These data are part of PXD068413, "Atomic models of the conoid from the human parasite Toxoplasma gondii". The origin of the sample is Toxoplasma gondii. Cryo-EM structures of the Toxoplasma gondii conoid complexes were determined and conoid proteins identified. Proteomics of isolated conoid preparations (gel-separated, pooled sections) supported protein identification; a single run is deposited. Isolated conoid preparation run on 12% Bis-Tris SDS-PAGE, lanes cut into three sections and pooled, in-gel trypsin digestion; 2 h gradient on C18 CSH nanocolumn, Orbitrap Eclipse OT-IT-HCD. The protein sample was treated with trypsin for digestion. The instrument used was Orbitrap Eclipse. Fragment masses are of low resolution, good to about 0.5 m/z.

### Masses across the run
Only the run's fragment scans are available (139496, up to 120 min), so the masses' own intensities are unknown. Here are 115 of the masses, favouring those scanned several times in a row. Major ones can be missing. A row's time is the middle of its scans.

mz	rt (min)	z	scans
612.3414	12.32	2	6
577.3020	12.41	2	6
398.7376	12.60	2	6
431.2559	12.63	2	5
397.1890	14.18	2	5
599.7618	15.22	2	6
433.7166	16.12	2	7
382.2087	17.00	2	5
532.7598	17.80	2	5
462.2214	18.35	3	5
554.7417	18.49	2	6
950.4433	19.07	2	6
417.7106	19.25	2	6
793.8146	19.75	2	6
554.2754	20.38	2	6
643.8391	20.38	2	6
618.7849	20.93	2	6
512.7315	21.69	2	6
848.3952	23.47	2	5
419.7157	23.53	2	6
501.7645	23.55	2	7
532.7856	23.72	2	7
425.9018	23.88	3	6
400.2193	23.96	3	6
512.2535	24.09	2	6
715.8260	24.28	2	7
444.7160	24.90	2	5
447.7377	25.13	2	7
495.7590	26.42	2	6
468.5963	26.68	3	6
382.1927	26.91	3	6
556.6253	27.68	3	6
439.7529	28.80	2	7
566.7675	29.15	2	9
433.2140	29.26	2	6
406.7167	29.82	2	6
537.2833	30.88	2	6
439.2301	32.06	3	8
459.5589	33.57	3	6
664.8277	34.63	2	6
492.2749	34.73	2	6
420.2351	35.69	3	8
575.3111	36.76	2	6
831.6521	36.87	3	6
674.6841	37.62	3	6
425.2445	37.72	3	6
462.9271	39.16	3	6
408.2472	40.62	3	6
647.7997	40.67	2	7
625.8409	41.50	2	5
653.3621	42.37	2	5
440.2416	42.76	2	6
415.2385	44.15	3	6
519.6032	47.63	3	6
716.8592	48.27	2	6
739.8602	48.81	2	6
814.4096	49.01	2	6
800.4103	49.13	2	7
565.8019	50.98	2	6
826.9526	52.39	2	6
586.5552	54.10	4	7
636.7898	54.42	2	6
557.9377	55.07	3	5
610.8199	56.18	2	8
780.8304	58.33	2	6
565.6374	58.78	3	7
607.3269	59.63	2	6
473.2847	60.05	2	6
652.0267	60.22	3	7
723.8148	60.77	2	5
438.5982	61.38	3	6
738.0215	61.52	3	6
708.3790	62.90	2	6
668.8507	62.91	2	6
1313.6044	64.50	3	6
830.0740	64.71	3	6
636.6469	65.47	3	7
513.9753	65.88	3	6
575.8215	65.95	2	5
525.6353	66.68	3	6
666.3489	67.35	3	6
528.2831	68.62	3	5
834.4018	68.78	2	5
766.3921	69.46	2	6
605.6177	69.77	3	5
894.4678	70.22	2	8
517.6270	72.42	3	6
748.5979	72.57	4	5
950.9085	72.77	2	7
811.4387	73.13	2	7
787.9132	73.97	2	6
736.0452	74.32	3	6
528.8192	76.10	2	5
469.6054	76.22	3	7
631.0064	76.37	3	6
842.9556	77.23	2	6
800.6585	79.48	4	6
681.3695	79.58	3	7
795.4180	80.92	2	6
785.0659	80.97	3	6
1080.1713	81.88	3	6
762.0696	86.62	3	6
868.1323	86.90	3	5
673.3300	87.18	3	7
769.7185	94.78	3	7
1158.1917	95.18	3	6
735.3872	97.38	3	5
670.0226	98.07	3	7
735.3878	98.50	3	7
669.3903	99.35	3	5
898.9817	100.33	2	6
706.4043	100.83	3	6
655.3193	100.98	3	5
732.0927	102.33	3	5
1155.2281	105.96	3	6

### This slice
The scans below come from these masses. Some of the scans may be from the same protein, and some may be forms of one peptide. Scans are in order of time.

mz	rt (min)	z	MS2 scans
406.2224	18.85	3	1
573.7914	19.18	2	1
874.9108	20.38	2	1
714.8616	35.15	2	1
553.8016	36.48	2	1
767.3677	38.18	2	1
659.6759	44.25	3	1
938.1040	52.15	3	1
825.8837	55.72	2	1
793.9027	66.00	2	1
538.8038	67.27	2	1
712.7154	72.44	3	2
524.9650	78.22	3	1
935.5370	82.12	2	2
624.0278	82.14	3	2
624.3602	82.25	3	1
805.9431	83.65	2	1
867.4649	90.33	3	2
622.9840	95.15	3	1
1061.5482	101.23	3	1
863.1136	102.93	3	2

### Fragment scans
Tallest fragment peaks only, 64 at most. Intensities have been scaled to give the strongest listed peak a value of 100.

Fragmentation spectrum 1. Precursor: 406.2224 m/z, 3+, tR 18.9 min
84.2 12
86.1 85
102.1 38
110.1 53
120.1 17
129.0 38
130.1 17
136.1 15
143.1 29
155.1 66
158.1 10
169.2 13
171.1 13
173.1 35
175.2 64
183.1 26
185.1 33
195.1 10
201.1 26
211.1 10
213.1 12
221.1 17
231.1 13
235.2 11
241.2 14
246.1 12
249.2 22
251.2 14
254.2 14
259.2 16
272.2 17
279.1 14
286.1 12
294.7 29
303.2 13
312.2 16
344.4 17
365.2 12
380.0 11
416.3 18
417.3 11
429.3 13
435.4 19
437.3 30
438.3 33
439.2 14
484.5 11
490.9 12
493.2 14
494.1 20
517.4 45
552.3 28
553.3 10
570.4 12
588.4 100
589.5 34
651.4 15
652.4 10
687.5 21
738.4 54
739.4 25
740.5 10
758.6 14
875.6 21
Fragment ions: 588.4 (y5) | 86.1 (imm(L/I)) | 175.2 (y1) | 517.4 (y4) | 102.1 (a1) | 173.1 (a2) | 589.5 (y5 13C) | 294.7 (y5^2+) | 201.1 (b2) | 183.1 (b2-18) | 687.5 (y6) | 416.3 (y3) | 344.4 (y6^2+) | 259.2 (y4^2+) | 312.2 (b3-18) | 758.6 (y7) | 303.2 (y2) | 380.0 (y7^2+) | 158.1 (y1-17)
Matches:
  EAEEAVATLKR [0.99]

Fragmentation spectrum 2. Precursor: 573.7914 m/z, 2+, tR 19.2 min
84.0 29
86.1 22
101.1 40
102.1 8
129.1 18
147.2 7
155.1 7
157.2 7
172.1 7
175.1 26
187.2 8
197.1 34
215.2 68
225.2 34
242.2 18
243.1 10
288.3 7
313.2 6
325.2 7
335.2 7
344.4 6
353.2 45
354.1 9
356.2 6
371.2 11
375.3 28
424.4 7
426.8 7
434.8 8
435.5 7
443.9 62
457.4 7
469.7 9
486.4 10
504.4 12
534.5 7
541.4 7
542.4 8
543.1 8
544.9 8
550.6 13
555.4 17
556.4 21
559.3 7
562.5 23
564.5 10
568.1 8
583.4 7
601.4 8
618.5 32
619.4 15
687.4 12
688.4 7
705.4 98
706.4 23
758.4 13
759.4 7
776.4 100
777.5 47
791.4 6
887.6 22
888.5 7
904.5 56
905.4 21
Fragment ions: 776.4 (y7) | 705.4 (y6) | 215.2 (a2) | 904.5 (y8) | 777.5 (y7 13C) | 353.2 (b3-18 or y6^2+) | 225.2 (b2-18) | 618.5 (y5) | 375.3 (y3) | 175.1 (y1) | 706.4 (y6 13C) | 86.1 (imm(L/I)) | 905.4 (y8 13C) | 619.4 (y5 13C) | 758.4 (y7-18) | 504.4 (y4) | 687.4 (y6-18) | 371.2 (b3) | 243.1 (b2) | 486.4 (y4-18) | 601.4 (y5-17) | 424.4 (b4-18) | 288.3 (y2) | 157.2 (y1-18)
Matches:
  ELQASNESLR [0.99]

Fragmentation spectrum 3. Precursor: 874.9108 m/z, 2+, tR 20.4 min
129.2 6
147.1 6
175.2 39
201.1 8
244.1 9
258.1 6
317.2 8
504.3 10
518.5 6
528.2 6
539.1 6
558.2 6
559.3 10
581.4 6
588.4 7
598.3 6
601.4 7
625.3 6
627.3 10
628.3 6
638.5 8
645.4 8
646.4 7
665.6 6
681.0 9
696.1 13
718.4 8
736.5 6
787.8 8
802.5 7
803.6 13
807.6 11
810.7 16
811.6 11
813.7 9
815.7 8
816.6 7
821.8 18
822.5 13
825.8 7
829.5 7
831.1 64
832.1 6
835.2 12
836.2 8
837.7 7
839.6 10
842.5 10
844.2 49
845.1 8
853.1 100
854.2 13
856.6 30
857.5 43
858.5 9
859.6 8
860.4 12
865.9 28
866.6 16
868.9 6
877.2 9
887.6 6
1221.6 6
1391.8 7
Fragment ions: 865.9 (p-18^2+) | 696.1 (y15^2+) | 839.6 (y18^2+) | 244.1 (y2 or a3) | 201.1 (b2) | 147.1 (y1) | 129.2 (y1-18) | 1221.6 (b13) | 539.1 (b6-18) | 528.2 (y6) | 581.4 (y7-18)
Matches:
  AEASPTSC[Carbamidomethyl]GSTTAVGGAPK [0.40]

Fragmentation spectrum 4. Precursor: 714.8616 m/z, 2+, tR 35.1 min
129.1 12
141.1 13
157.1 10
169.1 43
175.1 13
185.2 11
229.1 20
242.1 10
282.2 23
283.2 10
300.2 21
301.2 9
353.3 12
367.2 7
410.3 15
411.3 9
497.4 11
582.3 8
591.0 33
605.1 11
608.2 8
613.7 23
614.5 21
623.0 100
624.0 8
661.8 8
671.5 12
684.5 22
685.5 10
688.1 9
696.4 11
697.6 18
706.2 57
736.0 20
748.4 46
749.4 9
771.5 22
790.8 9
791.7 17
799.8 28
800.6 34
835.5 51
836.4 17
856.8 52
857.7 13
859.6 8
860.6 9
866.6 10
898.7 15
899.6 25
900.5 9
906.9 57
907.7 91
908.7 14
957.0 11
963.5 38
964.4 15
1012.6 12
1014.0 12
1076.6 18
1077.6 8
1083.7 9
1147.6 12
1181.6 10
Fragment ions: 623.0 (y11^2+) | 907.7 (b9) | 706.2 (p-18^2+) | 835.5 (y7) | 748.4 (y6) | 963.5 (y8) | 282.2 (b3) | 1076.6 (y9) | 836.4 (y7 13C) | 964.4 (y8 13C) | 908.7 (b9 13C) | 175.1 (y1) | 353.3 (b4) | 1147.6 (y10) | 185.2 (b2) | 749.4 (y6 13C) | 1077.6 (y9 13C)
Matches:
  LAPALQSPEEAM[Oxidation]R [0.99]

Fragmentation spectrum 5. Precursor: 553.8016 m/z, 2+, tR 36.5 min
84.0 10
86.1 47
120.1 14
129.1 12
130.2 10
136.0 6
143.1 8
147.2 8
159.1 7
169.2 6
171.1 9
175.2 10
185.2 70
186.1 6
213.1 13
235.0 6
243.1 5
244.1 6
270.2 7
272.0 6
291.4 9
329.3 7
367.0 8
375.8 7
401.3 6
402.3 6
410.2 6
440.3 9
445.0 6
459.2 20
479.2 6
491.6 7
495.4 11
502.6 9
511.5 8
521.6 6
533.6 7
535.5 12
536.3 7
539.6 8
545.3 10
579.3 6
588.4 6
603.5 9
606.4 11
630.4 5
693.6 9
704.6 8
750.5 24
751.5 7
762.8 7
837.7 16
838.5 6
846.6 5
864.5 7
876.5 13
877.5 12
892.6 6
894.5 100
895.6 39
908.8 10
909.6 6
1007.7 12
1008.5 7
Fragment ions: 894.5 (y9) | 185.2 (a2) | 86.1 (imm(L/I)) | 895.6 (y9 13C) | 750.5 (y7) | 459.2 (y4) | 837.7 (y8) | 120.1 (imm(F)) | 213.1 (b2) | 876.5 (y9-18) | 1007.7 (y10) | 606.4 (y5) | 175.2 (y1) | 693.6 (y6) | 367.0 (y7-18^2+) | 751.5 (y7 13C) | 1008.5 (y10 13C) | 270.2 (b3) | 329.3 (a4) | 375.8 (y7^2+) | 838.5 (y8 13C) | 402.3 (y3) | 588.4 (y5-18) | 630.4 (b7-18)
Matches:
  VLGSGSFGQVR [0.99]

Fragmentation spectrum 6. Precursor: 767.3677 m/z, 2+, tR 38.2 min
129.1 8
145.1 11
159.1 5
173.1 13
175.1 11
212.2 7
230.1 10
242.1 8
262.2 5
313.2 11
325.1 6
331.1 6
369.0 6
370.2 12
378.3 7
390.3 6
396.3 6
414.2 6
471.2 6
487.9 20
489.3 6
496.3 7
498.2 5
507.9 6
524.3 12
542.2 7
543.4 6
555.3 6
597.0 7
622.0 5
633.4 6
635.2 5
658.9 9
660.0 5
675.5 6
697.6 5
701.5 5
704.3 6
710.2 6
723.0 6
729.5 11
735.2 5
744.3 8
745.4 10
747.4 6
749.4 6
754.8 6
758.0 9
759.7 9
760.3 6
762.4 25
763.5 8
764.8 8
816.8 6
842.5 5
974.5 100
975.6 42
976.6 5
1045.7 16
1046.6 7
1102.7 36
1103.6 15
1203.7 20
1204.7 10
Fragment ions: 974.5 (y8) | 975.6 (y8 13C) | 1102.7 (y10) | 762.4 (y6) | 1203.7 (y11) | 487.9 (y8^2+) | 1045.7 (y9 or b11) | 1103.6 (y10 13C) | 173.1 (b2) | 175.1 (y1) | 313.2 (b4-18) | 145.1 (a2) | 230.1 (b3) | 745.4 (y6-17) | 1204.7 (y11 13C) | 763.5 (y6 13C) | 542.2 (b7-18) | 212.2 (b3-18) | 390.3 (y3) | 414.2 (b5-18) | 675.5 (y5) | 331.1 (b4) | 262.2 (y2) | 159.1 (imm(W))
Matches:
  TAGTTGAPDSWVQSR [0.99]

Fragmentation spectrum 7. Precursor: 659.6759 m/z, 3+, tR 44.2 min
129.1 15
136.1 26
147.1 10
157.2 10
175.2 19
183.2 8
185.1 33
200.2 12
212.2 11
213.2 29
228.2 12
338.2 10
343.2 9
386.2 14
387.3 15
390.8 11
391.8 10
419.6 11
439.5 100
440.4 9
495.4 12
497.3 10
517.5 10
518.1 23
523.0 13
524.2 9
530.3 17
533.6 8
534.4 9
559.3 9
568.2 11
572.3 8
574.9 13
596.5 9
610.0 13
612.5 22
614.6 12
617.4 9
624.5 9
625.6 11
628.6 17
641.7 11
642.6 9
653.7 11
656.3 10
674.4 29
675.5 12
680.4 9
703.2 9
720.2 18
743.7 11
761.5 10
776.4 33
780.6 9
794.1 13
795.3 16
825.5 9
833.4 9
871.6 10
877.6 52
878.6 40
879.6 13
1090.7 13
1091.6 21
Fragment ions: 439.5 (y8^2+) | 877.6 (y8) | 776.4 (y14^2+) | 185.1 (a2) | 213.2 (b2) | 612.5 (y5) | 1091.6 (y10) | 175.2 (y1) | 387.3 (y3) | 390.8 (y7^2+) | 780.6 (y7) | 833.4 (y15^2+)
Matches:
  IVVDPNM[Oxidation]TVDPPAPKPDR [0.99]

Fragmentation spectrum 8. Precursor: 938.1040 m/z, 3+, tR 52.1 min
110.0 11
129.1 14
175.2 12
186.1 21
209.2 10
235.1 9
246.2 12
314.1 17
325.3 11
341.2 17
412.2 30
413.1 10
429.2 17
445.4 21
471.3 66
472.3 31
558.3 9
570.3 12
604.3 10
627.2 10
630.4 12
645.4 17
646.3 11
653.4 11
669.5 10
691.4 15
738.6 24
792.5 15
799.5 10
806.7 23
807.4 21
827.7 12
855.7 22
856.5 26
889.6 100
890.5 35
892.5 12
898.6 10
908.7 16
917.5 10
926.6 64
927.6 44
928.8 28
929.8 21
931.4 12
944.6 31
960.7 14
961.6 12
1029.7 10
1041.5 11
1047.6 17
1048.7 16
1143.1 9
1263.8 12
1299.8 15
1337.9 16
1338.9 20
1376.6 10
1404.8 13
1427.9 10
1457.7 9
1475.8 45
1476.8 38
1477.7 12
Fragment ions: 889.6 (y8) | 926.6 (b9) | 1475.8 (y14) | 927.6 (b9 13C) | 1476.8 (y14 13C) | 890.5 (y8 13C) | 738.6 (y14^2+) | 855.7 (b8) | 445.4 (y8^2+) | 645.4 (b6) | 1047.6 (y10) | 792.5 (y7) | 691.4 (y6) | 960.7 (y9) | 246.2 (y2) | 175.2 (y1) | 1263.8 (y12) | 898.6 (a9) | 1029.7 (y10-18) | 604.3 (y5) | 669.5 (b13^2+) | 209.2 (a2) | 558.3 (b5) | 1457.7 (y14-18)
Matches:
  HVSSFSPLAPENAPDTDSAPTSETQAR [0.99]

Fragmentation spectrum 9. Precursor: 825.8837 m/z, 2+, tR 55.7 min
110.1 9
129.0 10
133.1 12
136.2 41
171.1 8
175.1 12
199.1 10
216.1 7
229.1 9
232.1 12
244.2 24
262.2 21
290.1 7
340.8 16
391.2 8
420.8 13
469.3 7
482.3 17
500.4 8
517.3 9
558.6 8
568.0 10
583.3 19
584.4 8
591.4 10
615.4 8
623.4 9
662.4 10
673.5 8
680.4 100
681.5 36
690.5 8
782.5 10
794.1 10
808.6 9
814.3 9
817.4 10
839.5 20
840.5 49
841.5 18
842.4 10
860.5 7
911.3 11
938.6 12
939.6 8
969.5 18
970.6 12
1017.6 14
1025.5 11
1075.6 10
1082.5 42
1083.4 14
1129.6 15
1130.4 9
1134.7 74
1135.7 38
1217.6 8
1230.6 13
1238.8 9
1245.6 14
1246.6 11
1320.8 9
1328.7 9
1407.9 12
Fragment ions: 1134.7 (y10) | 136.2 (imm(Y)) | 1135.7 (y10 13C) | 244.2 (b2) | 839.5 (y7) | 1407.9 (y13) | 938.6 (y8) | 232.1 (y2) | 175.1 (y1) | 568.0 (y10^2+) | 1320.8 (y12) | 517.3 (b5) | 623.4 (y5) | 939.6 (y8 13C) | 500.4 (b5-17) | 216.1 (a2)
Matches:
  NESGEPVVSEIYDGR [0.99]

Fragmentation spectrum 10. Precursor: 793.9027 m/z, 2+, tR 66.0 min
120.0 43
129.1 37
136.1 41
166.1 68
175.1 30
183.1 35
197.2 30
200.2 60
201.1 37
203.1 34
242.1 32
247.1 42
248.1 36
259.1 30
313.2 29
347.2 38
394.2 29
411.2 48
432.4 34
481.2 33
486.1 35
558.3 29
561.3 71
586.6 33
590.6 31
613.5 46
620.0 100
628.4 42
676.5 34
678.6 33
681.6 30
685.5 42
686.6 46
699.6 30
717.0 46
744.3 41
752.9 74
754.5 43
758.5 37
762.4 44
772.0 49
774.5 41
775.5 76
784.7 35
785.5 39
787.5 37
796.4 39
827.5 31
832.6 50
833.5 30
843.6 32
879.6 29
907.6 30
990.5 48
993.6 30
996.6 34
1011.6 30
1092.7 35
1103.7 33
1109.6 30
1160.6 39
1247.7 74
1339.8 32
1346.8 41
Fragment ions: none
Matches: unknown

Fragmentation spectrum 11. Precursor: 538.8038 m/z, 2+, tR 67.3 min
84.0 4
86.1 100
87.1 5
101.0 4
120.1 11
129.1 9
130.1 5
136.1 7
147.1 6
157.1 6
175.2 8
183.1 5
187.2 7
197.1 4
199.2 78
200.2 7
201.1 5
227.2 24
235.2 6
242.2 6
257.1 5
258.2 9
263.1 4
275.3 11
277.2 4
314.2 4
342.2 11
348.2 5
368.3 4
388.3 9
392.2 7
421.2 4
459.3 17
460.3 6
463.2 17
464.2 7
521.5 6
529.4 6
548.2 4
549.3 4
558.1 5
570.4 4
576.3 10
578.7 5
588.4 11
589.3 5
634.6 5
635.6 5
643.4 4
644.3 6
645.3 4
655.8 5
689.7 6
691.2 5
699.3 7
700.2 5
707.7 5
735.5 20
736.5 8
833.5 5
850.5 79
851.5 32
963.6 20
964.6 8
Fragment ions: 850.5 (y7) | 199.2 (a2) | 851.5 (y7 13C) | 227.2 (b2) | 735.5 (y6) | 963.6 (y8) | 459.3 (y4) | 120.1 (imm(F)) | 342.2 (b3) | 588.4 (y5) | 275.3 (y2) | 258.2 (y2-17) | 129.1 (y1-18) | 388.3 (y3) | 964.6 (y8 13C) | 736.5 (y6 13C) | 460.3 (y4 13C) | 147.1 (y1) | 257.1 (y2-18) | 833.5 (y7-17) | 589.3 (y5 13C) | 314.2 (a3) | 368.3 (y6^2+) | 570.4 (y5-18)
Matches:
  LLDFEALQK [0.99]

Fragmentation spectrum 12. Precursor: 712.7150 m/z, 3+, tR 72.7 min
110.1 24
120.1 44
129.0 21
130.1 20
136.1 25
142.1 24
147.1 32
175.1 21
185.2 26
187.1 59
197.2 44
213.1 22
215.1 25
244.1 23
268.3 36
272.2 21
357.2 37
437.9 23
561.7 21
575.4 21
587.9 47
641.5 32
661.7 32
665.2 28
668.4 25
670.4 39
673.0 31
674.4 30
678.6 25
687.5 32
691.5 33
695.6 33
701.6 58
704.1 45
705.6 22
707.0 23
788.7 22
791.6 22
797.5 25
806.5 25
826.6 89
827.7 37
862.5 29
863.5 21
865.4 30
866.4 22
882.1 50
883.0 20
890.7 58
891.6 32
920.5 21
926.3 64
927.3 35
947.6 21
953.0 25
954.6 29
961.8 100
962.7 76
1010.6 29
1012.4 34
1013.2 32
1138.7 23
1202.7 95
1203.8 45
Fragment ions: 961.8 (y17^2+) | 1202.7 (y10) | 826.6 (y14^2+) | 926.3 (y16^2+) | 187.1 (a2) | 890.7 (y15^2+ or b16^2+) | 1203.8 (y10 13C) | 197.2 (b2-18) | 670.4 (y11^2+) | 357.2 (y3 or b4) | 1012.4 (y18^2+) | 147.1 (y1) | 806.5 (y7) | 215.1 (b2) | 797.5 (b8) | 110.1 (imm(H)) | 707.0 (p-18^3+)
Matches:
  LTAAQALQHPWISTC[Carbamidomethyl]TPLK [0.99]

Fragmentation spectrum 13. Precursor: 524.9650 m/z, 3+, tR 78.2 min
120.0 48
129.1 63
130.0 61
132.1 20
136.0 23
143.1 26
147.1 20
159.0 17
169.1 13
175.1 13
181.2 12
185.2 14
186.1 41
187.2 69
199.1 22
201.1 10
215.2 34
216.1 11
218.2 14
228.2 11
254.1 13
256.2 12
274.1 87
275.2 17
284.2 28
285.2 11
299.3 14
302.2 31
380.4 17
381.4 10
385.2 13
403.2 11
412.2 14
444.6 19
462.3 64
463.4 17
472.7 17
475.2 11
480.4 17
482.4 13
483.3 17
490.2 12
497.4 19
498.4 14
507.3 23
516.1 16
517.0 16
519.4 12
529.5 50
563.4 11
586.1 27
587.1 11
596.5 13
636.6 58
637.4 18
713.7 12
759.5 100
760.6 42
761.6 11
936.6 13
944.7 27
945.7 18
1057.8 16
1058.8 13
Fragment ions: 759.5 (y7) | 274.1 (a2) | 462.3 (y4) | 129.1 (y1-18) | 636.6 (y12^2+) | 529.5 (y10^2+) | 120.0 (imm(F)) | 760.6 (y7 13C) | 302.2 (b2) | 284.2 (b2-18) | 586.1 (y11^2+) | 944.7 (y9) | 147.1 (y1) | 444.6 (y8^2+) | 945.7 (y9 13C) | 380.4 (y7^2+) | 463.4 (y4 13C) | 159.0 (imm(W)) | 472.7 (y9^2+) | 1057.8 (y10) | 218.2 (y2) | 1058.8 (y10 13C) | 385.2 (b3-18) | 403.2 (b3) | 201.1 (y2-17)
Matches:
  DWTIIGKPTVPFAK [0.99]

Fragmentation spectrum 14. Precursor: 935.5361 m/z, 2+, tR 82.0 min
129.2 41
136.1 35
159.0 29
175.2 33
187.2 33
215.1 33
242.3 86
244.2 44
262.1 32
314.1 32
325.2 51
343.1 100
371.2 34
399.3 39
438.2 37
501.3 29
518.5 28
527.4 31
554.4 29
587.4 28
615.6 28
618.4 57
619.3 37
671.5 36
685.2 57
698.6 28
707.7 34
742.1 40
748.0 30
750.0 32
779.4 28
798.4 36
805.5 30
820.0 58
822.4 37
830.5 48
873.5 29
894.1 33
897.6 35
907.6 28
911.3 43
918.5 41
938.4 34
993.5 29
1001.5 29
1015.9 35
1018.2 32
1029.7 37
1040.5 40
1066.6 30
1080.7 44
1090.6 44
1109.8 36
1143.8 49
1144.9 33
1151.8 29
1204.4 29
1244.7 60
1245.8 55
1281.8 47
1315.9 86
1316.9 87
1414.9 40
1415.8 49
Fragment ions: 343.1 (b3) | 1316.9 (y13 13C) | 242.3 (b2) | 1315.9 (y13) | 1244.7 (y12) | 618.4 (y6) | 1245.8 (y12 13C) | 325.2 (b3-18) | 1143.8 (y11) | 830.5 (y8) | 129.2 (y1-18) | 1040.5 (b10) | 1414.9 (y14) | 438.2 (b4-18) | 1029.7 (y10) | 1144.9 (y11 13C)
Matches:
  LQTLVATNAQLVSELAAK [0.99]

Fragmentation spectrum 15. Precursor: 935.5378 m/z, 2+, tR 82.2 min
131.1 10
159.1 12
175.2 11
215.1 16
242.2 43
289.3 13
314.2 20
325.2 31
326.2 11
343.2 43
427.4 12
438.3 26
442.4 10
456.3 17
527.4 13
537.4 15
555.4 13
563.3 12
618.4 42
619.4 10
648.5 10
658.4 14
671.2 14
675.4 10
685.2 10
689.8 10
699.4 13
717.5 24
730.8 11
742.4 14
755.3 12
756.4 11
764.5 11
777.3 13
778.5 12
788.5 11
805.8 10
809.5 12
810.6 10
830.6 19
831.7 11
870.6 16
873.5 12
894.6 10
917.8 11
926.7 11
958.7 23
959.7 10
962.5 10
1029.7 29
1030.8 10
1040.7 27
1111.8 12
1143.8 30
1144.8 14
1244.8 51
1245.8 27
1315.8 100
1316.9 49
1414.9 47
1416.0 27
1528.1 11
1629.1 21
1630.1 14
Same precursor as scan 14 and at about the same time. Recurring here: scan 14's b10, y6, y8, y10, y11, y12, y13 and y14.
Fragment ions: 1315.8 (y13) | 1244.8 (y12) | 1316.9 (y13 13C) | 1414.9 (y14) | 343.2 (b3) | 242.2 (b2) | 618.4 (y6) | 325.2 (b3-18) | 1143.8 (y11) | 1029.7 (y10) | 1040.7 (b10) | 1416.0 (y14 13C) | 1245.8 (y12 13C) | 438.3 (b4-18) | 717.5 (y7) | 958.7 (y9) | 1629.1 (y16) | 830.6 (y8) | 456.3 (b4) | 537.4 (b5-18) | 1630.1 (y16 13C) | 658.4 (y13^2+) | 1144.8 (y11 13C) | 555.4 (b5) | 289.3 (y3) | 527.4 (a5) | 926.7 (p-18^2+) | 1528.1 (y15) | 831.7 (y8 13C) | 764.5 (y15^2+) | 894.6 (b9-18) | 1030.8 (y10 13C) | 619.4 (y6 13C) | 959.7 (y9 13C)
Matches:
  LQTLVATNAQLVSELAAK [0.99]

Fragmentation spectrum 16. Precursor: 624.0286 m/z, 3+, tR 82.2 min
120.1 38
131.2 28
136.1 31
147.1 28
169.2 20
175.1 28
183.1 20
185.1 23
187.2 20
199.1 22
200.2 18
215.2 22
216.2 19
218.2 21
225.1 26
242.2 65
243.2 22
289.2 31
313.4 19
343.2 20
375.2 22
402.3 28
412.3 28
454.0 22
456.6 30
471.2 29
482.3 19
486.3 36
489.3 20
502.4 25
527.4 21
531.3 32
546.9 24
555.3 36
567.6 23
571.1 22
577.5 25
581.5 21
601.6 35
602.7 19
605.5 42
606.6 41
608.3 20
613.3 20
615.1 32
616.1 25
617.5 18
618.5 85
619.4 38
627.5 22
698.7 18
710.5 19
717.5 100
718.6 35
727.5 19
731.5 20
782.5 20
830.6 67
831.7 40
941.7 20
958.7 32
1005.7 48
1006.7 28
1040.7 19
Same neutral mass as scan 15, at another charge and at about the same time. Shared peaks include scan 15's b3, b5, b10, y3, y6, y7, y8 and y9.
Fragment ions: 717.5 (y7) | 618.5 (y6) | 830.6 (y8) | 242.2 (b2) | 831.7 (y8 13C) | 619.4 (y6 13C) | 555.3 (b5) | 718.6 (y7 13C) | 958.7 (y9) | 531.3 (y5) | 289.2 (y3) | 402.3 (y4) | 147.1 (y1) | 225.1 (b2-17) | 577.5 (b11^2+) | 527.4 (a5) | 218.2 (y2) | 782.5 (b15-18^2+) | 608.3 (b6-18) | 343.2 (b3) | 1040.7 (b10) | 710.5 (b7-17) | 727.5 (b7)
Matches:
  LQTLVATNAQLVSELAAK [0.99]

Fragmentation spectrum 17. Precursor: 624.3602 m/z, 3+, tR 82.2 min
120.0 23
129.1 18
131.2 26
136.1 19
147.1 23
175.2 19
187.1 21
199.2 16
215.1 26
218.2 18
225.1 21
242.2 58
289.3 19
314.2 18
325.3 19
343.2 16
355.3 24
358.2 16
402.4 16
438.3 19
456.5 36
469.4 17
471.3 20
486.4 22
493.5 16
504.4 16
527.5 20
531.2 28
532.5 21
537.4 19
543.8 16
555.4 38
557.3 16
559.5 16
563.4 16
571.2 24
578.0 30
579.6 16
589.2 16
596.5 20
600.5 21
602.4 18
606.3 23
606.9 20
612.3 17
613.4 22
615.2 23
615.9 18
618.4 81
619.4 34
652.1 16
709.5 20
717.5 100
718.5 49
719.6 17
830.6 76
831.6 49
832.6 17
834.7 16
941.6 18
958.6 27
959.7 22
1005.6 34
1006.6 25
Fragment ions: 717.5 (y7) | 618.4 (y6) | 830.6 (y8) | 242.2 (b2) | 718.5 (y7 13C) | 831.6 (y8 13C) | 555.4 (b5) | 456.5 (b4) | 619.4 (y6 13C) | 958.6 (y9) | 147.1 (y1) | 225.1 (b2-17) | 709.5 (b7-18) | 537.4 (b5-18) | 438.3 (b4-18) | 289.3 (y3) | 218.2 (y2) | 402.4 (y4) | 343.2 (b3)
Matches:
  LQTLVATNAQLVSELAAK via the M+1 peak [0.99]

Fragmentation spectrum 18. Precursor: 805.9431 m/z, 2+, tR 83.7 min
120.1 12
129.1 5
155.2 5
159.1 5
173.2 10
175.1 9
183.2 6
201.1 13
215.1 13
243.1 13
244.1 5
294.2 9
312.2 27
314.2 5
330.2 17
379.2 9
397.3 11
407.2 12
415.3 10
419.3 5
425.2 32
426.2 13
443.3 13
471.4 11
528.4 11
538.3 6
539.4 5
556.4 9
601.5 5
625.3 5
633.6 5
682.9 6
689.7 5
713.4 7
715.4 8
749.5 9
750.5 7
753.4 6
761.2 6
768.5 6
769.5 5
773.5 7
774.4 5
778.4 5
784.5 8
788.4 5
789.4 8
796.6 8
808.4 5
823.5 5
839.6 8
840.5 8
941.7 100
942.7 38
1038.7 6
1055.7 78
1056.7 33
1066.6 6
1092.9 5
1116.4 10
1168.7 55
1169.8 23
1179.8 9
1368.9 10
Fragment ions: 941.7 (y8) | 1055.7 (y9) | 1168.7 (y10) | 942.7 (y8 13C) | 1056.7 (y9 13C) | 425.2 (b4-18) | 312.2 (b3-18) | 1169.8 (y10 13C) | 330.2 (b3) | 215.1 (a2) | 443.3 (b4) | 243.1 (b2) | 528.4 (a5 or y9^2+) | 471.4 (y4-17 or y8^2+) | 1368.9 (y12) | 415.3 (a4) | 556.4 (b5) | 749.5 (b7-18) | 175.1 (y1) | 715.4 (y6) | 1038.7 (y9-17) | 538.3 (b5-18) | 601.5 (y5)
Matches:
  ELSIINPENLELAR [0.99]

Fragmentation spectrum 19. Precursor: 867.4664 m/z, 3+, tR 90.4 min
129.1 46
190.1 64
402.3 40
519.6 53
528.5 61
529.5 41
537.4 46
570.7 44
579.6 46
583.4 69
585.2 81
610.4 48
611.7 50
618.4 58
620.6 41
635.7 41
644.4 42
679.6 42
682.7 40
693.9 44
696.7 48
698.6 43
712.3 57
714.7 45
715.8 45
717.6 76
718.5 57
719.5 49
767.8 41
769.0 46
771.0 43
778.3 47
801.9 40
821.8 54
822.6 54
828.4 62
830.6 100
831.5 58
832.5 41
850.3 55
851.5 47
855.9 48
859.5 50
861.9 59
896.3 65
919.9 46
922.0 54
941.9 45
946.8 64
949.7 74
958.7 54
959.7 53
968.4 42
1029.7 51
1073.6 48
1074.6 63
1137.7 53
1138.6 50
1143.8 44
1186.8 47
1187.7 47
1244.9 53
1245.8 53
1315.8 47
Relative to scan 16, the neutral mass is about 730.31 Da heavier. Shared peaks include scan 16's y4, y6, y7, y8 and y9. Moved by the same mass: scan 16's b3 to 1073.6 (b9 here).
Fragment ions: 830.6 (y8) | 717.6 (y7) | 861.9 (p-18^3+) | 618.4 (y6) | 831.5 (y8 13C) | 958.7 (y9) | 1244.9 (y12) | 1029.7 (y10) | 1073.6 (b9) | 1315.8 (y13) | 1186.8 (b10) | 537.4 (b9^2+) | 1143.8 (y11) | 402.3 (y4)
Matches:
  SEQEEKLQTLVATNAQLVSELAAK [0.90]

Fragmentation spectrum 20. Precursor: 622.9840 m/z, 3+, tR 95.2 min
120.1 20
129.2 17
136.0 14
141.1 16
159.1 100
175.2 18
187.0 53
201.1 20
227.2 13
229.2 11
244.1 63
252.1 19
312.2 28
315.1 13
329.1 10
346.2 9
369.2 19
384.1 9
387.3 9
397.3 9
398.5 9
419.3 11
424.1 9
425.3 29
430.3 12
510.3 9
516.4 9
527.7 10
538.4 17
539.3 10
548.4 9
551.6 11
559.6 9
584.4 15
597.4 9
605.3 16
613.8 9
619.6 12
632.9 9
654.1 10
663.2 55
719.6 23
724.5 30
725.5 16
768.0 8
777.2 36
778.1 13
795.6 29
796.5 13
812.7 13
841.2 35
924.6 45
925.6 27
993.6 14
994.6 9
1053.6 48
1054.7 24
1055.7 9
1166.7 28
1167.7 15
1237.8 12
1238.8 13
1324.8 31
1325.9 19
Fragment ions: 159.1 (imm(W)) | 244.1 (b3) | 663.2 (y11^2+) | 187.0 (b2) | 1053.6 (y8) | 924.6 (y7) | 777.2 (y13^2+) | 841.2 (y15^2+) | 1324.8 (y11) | 724.5 (y5) | 425.3 (y3) | 795.6 (y6) | 1166.7 (y9) | 312.2 (y2) | 925.6 (y7 13C) | 1054.7 (y8 13C) | 719.6 (y12^2+) | 1325.9 (y11 13C) | 175.2 (y1) | 538.4 (y4) | 725.5 (y5 13C) | 1167.7 (y9 13C) | 315.1 (b4) | 812.7 (y14^2+) | 796.5 (y6 13C) | 430.3 (b5) | 619.6 (y10^2+) | 1237.8 (y10) | 527.7 (b11-18^2+ or y8^2+)
Matches:
  DAGADISALEEAWLLHR [0.99]

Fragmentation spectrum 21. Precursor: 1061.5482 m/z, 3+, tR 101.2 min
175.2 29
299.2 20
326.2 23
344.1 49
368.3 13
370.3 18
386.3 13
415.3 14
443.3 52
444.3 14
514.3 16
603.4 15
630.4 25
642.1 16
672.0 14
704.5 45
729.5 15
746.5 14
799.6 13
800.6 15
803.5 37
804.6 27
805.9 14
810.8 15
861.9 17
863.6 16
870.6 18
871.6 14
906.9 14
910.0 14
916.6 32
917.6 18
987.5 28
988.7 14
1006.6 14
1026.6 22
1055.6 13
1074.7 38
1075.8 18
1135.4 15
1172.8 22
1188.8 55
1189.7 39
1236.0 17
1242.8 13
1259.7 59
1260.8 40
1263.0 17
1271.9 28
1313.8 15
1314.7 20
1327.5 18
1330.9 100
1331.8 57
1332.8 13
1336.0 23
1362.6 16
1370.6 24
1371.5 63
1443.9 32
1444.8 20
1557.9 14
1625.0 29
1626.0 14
Fragment ions: 1330.9 (y13) | 1259.7 (y12) | 1331.8 (y13 13C) | 1188.8 (y11) | 443.3 (b4) | 344.1 (b3) | 704.5 (y6) | 1260.8 (y12 13C) | 1189.7 (y11 13C) | 1074.7 (y10) | 803.5 (y7) | 1443.9 (y14) | 916.6 (y8) | 175.2 (y1) | 987.5 (y9) | 630.4 (y12^2+) | 326.2 (b3-18) | 1444.8 (y14 13C) | 1075.8 (y10 13C) | 917.6 (y8 13C) | 870.6 (b16^2+) | 1236.0 (y23^2+) | 514.3 (b5) | 603.4 (y5) | 1313.8 (y13-17) | 988.7 (y9 13C) | 444.3 (b4 13C) | 906.9 (y17^2+) | 1242.8 (y12-17)
Matches:
  NTQVAQADADEKVQQLIAANSALVTELADR [0.99]

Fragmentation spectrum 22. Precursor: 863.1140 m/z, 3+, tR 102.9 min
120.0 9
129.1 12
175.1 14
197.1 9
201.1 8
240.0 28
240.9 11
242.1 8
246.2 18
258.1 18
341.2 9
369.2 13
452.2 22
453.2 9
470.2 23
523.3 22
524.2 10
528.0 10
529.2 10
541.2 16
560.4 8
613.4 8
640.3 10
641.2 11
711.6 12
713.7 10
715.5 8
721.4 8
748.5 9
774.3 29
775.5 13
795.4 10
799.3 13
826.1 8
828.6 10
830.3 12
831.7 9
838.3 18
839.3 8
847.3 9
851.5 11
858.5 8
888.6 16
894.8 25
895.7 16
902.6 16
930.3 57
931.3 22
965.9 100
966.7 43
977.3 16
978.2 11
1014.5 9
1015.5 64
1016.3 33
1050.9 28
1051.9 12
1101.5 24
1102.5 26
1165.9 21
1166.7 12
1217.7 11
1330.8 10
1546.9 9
Fragment ions: 965.9 (y18^2+) | 1015.5 (y9) | 930.3 (y17^2+) | 1016.3 (y9 13C) | 774.3 (y7) | 240.0 (b2-18) | 1050.9 (y20^2+) | 1102.5 (y10) | 894.8 (y16^2+) | 1101.5 (y21^2+) | 470.2 (b4-18) | 1165.9 (y22^2+) | 258.1 (b2) | 246.2 (y2) | 838.3 (y15^2+) | 902.6 (y8) | 541.2 (b5-18) | 175.1 (y1) | 369.2 (b3-18) | 1217.7 (y11) | 641.2 (b6-17) | 1330.8 (y12) | 640.3 (b6-18) | 1546.9 (y14)
Matches:
  EQETAVAALQSELDSLKTQLADAR [0.99]

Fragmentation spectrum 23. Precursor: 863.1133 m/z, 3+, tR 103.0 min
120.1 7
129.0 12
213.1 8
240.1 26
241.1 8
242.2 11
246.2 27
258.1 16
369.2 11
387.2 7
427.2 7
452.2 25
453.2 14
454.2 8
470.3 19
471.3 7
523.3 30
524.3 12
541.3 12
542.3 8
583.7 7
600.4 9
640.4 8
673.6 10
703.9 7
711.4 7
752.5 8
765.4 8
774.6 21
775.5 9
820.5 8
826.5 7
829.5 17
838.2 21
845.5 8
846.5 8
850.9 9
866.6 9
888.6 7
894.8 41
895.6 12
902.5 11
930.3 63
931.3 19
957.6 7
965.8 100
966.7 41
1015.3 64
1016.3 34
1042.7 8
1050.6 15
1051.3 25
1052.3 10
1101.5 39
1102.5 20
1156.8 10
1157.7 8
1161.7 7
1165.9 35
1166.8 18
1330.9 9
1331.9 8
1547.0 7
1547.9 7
The same precursor as scan 22 and at about the same time. Recurring here: that scan's y14, y15^2+, y16^2+, y17^2+, y18^2+, y20^2+, y21^2+ and y22^2+.
Fragment ions: 965.8 (y18^2+) | 1015.3 (y19^2+ or y9) | 930.3 (y17^2+) | 894.8 (y16^2+) | 1101.5 (y21^2+) | 1165.9 (y22^2+) | 246.2 (y2) | 240.1 (b2-18) | 838.2 (y15^2+) | 470.3 (b4-18) | 258.1 (b2) | 1050.6 (y20^2+) | 541.3 (b5-18) | 902.5 (y8) | 369.2 (b3-18) | 673.6 (y6) | 1156.8 (y22-18^2+) | 1330.9 (y12) | 1331.9 (y12 13C) | 640.4 (b6-18) | 387.2 (b3) | 711.4 (b7-18) | 1547.0 (y14) | 471.3 (b4-18 13C) | 1547.9 (y14 13C)
Matches:
  EQETAVAALQSELDSLKTQLADAR [0.99]

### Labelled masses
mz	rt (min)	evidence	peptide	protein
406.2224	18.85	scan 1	EAEEAVATLKR	Putative trichohyalin (A0A7J6K9S8)
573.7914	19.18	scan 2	ELQASNESLR	Putative trichohyalin (A0A7J6K9S8)
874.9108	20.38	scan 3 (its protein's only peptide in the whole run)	AEASPTSC[Carbamidomethyl]GSTTAVGGAPK (only a guess)	MYSTB, if the peptide is right (rests on one peptide)
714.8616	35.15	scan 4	LAPALQSPEEAM[Oxidation]R	Putative trichohyalin (A0A7J6K9S8)
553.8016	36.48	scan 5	VLGSGSFGQVR	non-specific serine/threonine protein kinase (A0A125YXB2)
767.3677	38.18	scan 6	TAGTTGAPDSWVQSR	Putative trichohyalin (A0A7J6K9S8)
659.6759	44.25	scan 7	IVVDPNM[Oxidation]TVDPPAPKPDR	Large ribosomal subunit protein bL21m (S8F9B8)
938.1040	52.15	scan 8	HVSSFSPLAPENAPDTDSAPTSETQAR	Putative trichohyalin (A0A7J6K9S8)
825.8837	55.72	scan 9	NESGEPVVSEIYDGR	Large ribosomal subunit protein bL21m (S8F9B8)
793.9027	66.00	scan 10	unknown	-
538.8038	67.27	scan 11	LLDFEALQK	Putative trichohyalin (A0A7J6K9S8)
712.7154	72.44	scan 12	LTAAQALQHPWISTC[Carbamidomethyl]TPLK	non-specific serine/threonine protein kinase (A0A125YXB2)
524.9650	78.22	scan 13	DWTIIGKPTVPFAK	Large ribosomal subunit protein bL21m (S8F9B8)
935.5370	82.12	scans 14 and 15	LQTLVATNAQLVSELAAK	Putative trichohyalin (A0A7J6K9S8)
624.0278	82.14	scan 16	LQTLVATNAQLVSELAAK	Putative trichohyalin (A0A7J6K9S8)
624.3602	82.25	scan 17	LQTLVATNAQLVSELAAK via the M+1 peak	Putative trichohyalin (A0A7J6K9S8)
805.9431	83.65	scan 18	ELSIINPENLELAR	non-specific serine/threonine protein kinase (A0A125YXB2)
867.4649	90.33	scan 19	SEQEEKLQTLVATNAQLVSELAAK	Putative trichohyalin (A0A7J6K9S8)
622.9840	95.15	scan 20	DAGADISALEEAWLLHR	Putative trichohyalin (A0A7J6K9S8)
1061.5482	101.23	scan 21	NTQVAQADADEKVQQLIAANSALVTELADR	Putative trichohyalin (A0A7J6K9S8)
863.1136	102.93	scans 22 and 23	EQETAVAALQSELDSLKTQLADAR	Putative trichohyalin (A0A7J6K9S8)

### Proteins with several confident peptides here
- Scans 1, 2, 4, 6, 8, 11, 14, 15, 16, 17, 19, 20, 21, 22 and 23: 11 peptides of Putative trichohyalin (TGRH88_029430, A0A7J6K9S8). These scans cover residues 1029-1052, 1070-1078, 1089-1098, 1206-1259, 1413-1439, 1483-1499, 1506-1516, 1523-1537 and 1653-1665 of its 1710 residues.
- Scans 5, 12 and 18: 3 peptides of non-specific serine/threonine protein kinase (TGME49_235750, A0A125YXB2). These scans cover residues 32-42 and 280-312 of its 363 residues.
- Scans 7, 9 and 13: 3 peptides of Large ribosomal subunit protein bL21m (TGME49_202350, S8F9B8). These scans cover residues 544-557, 600-617 and 638-652 of its 681 residues.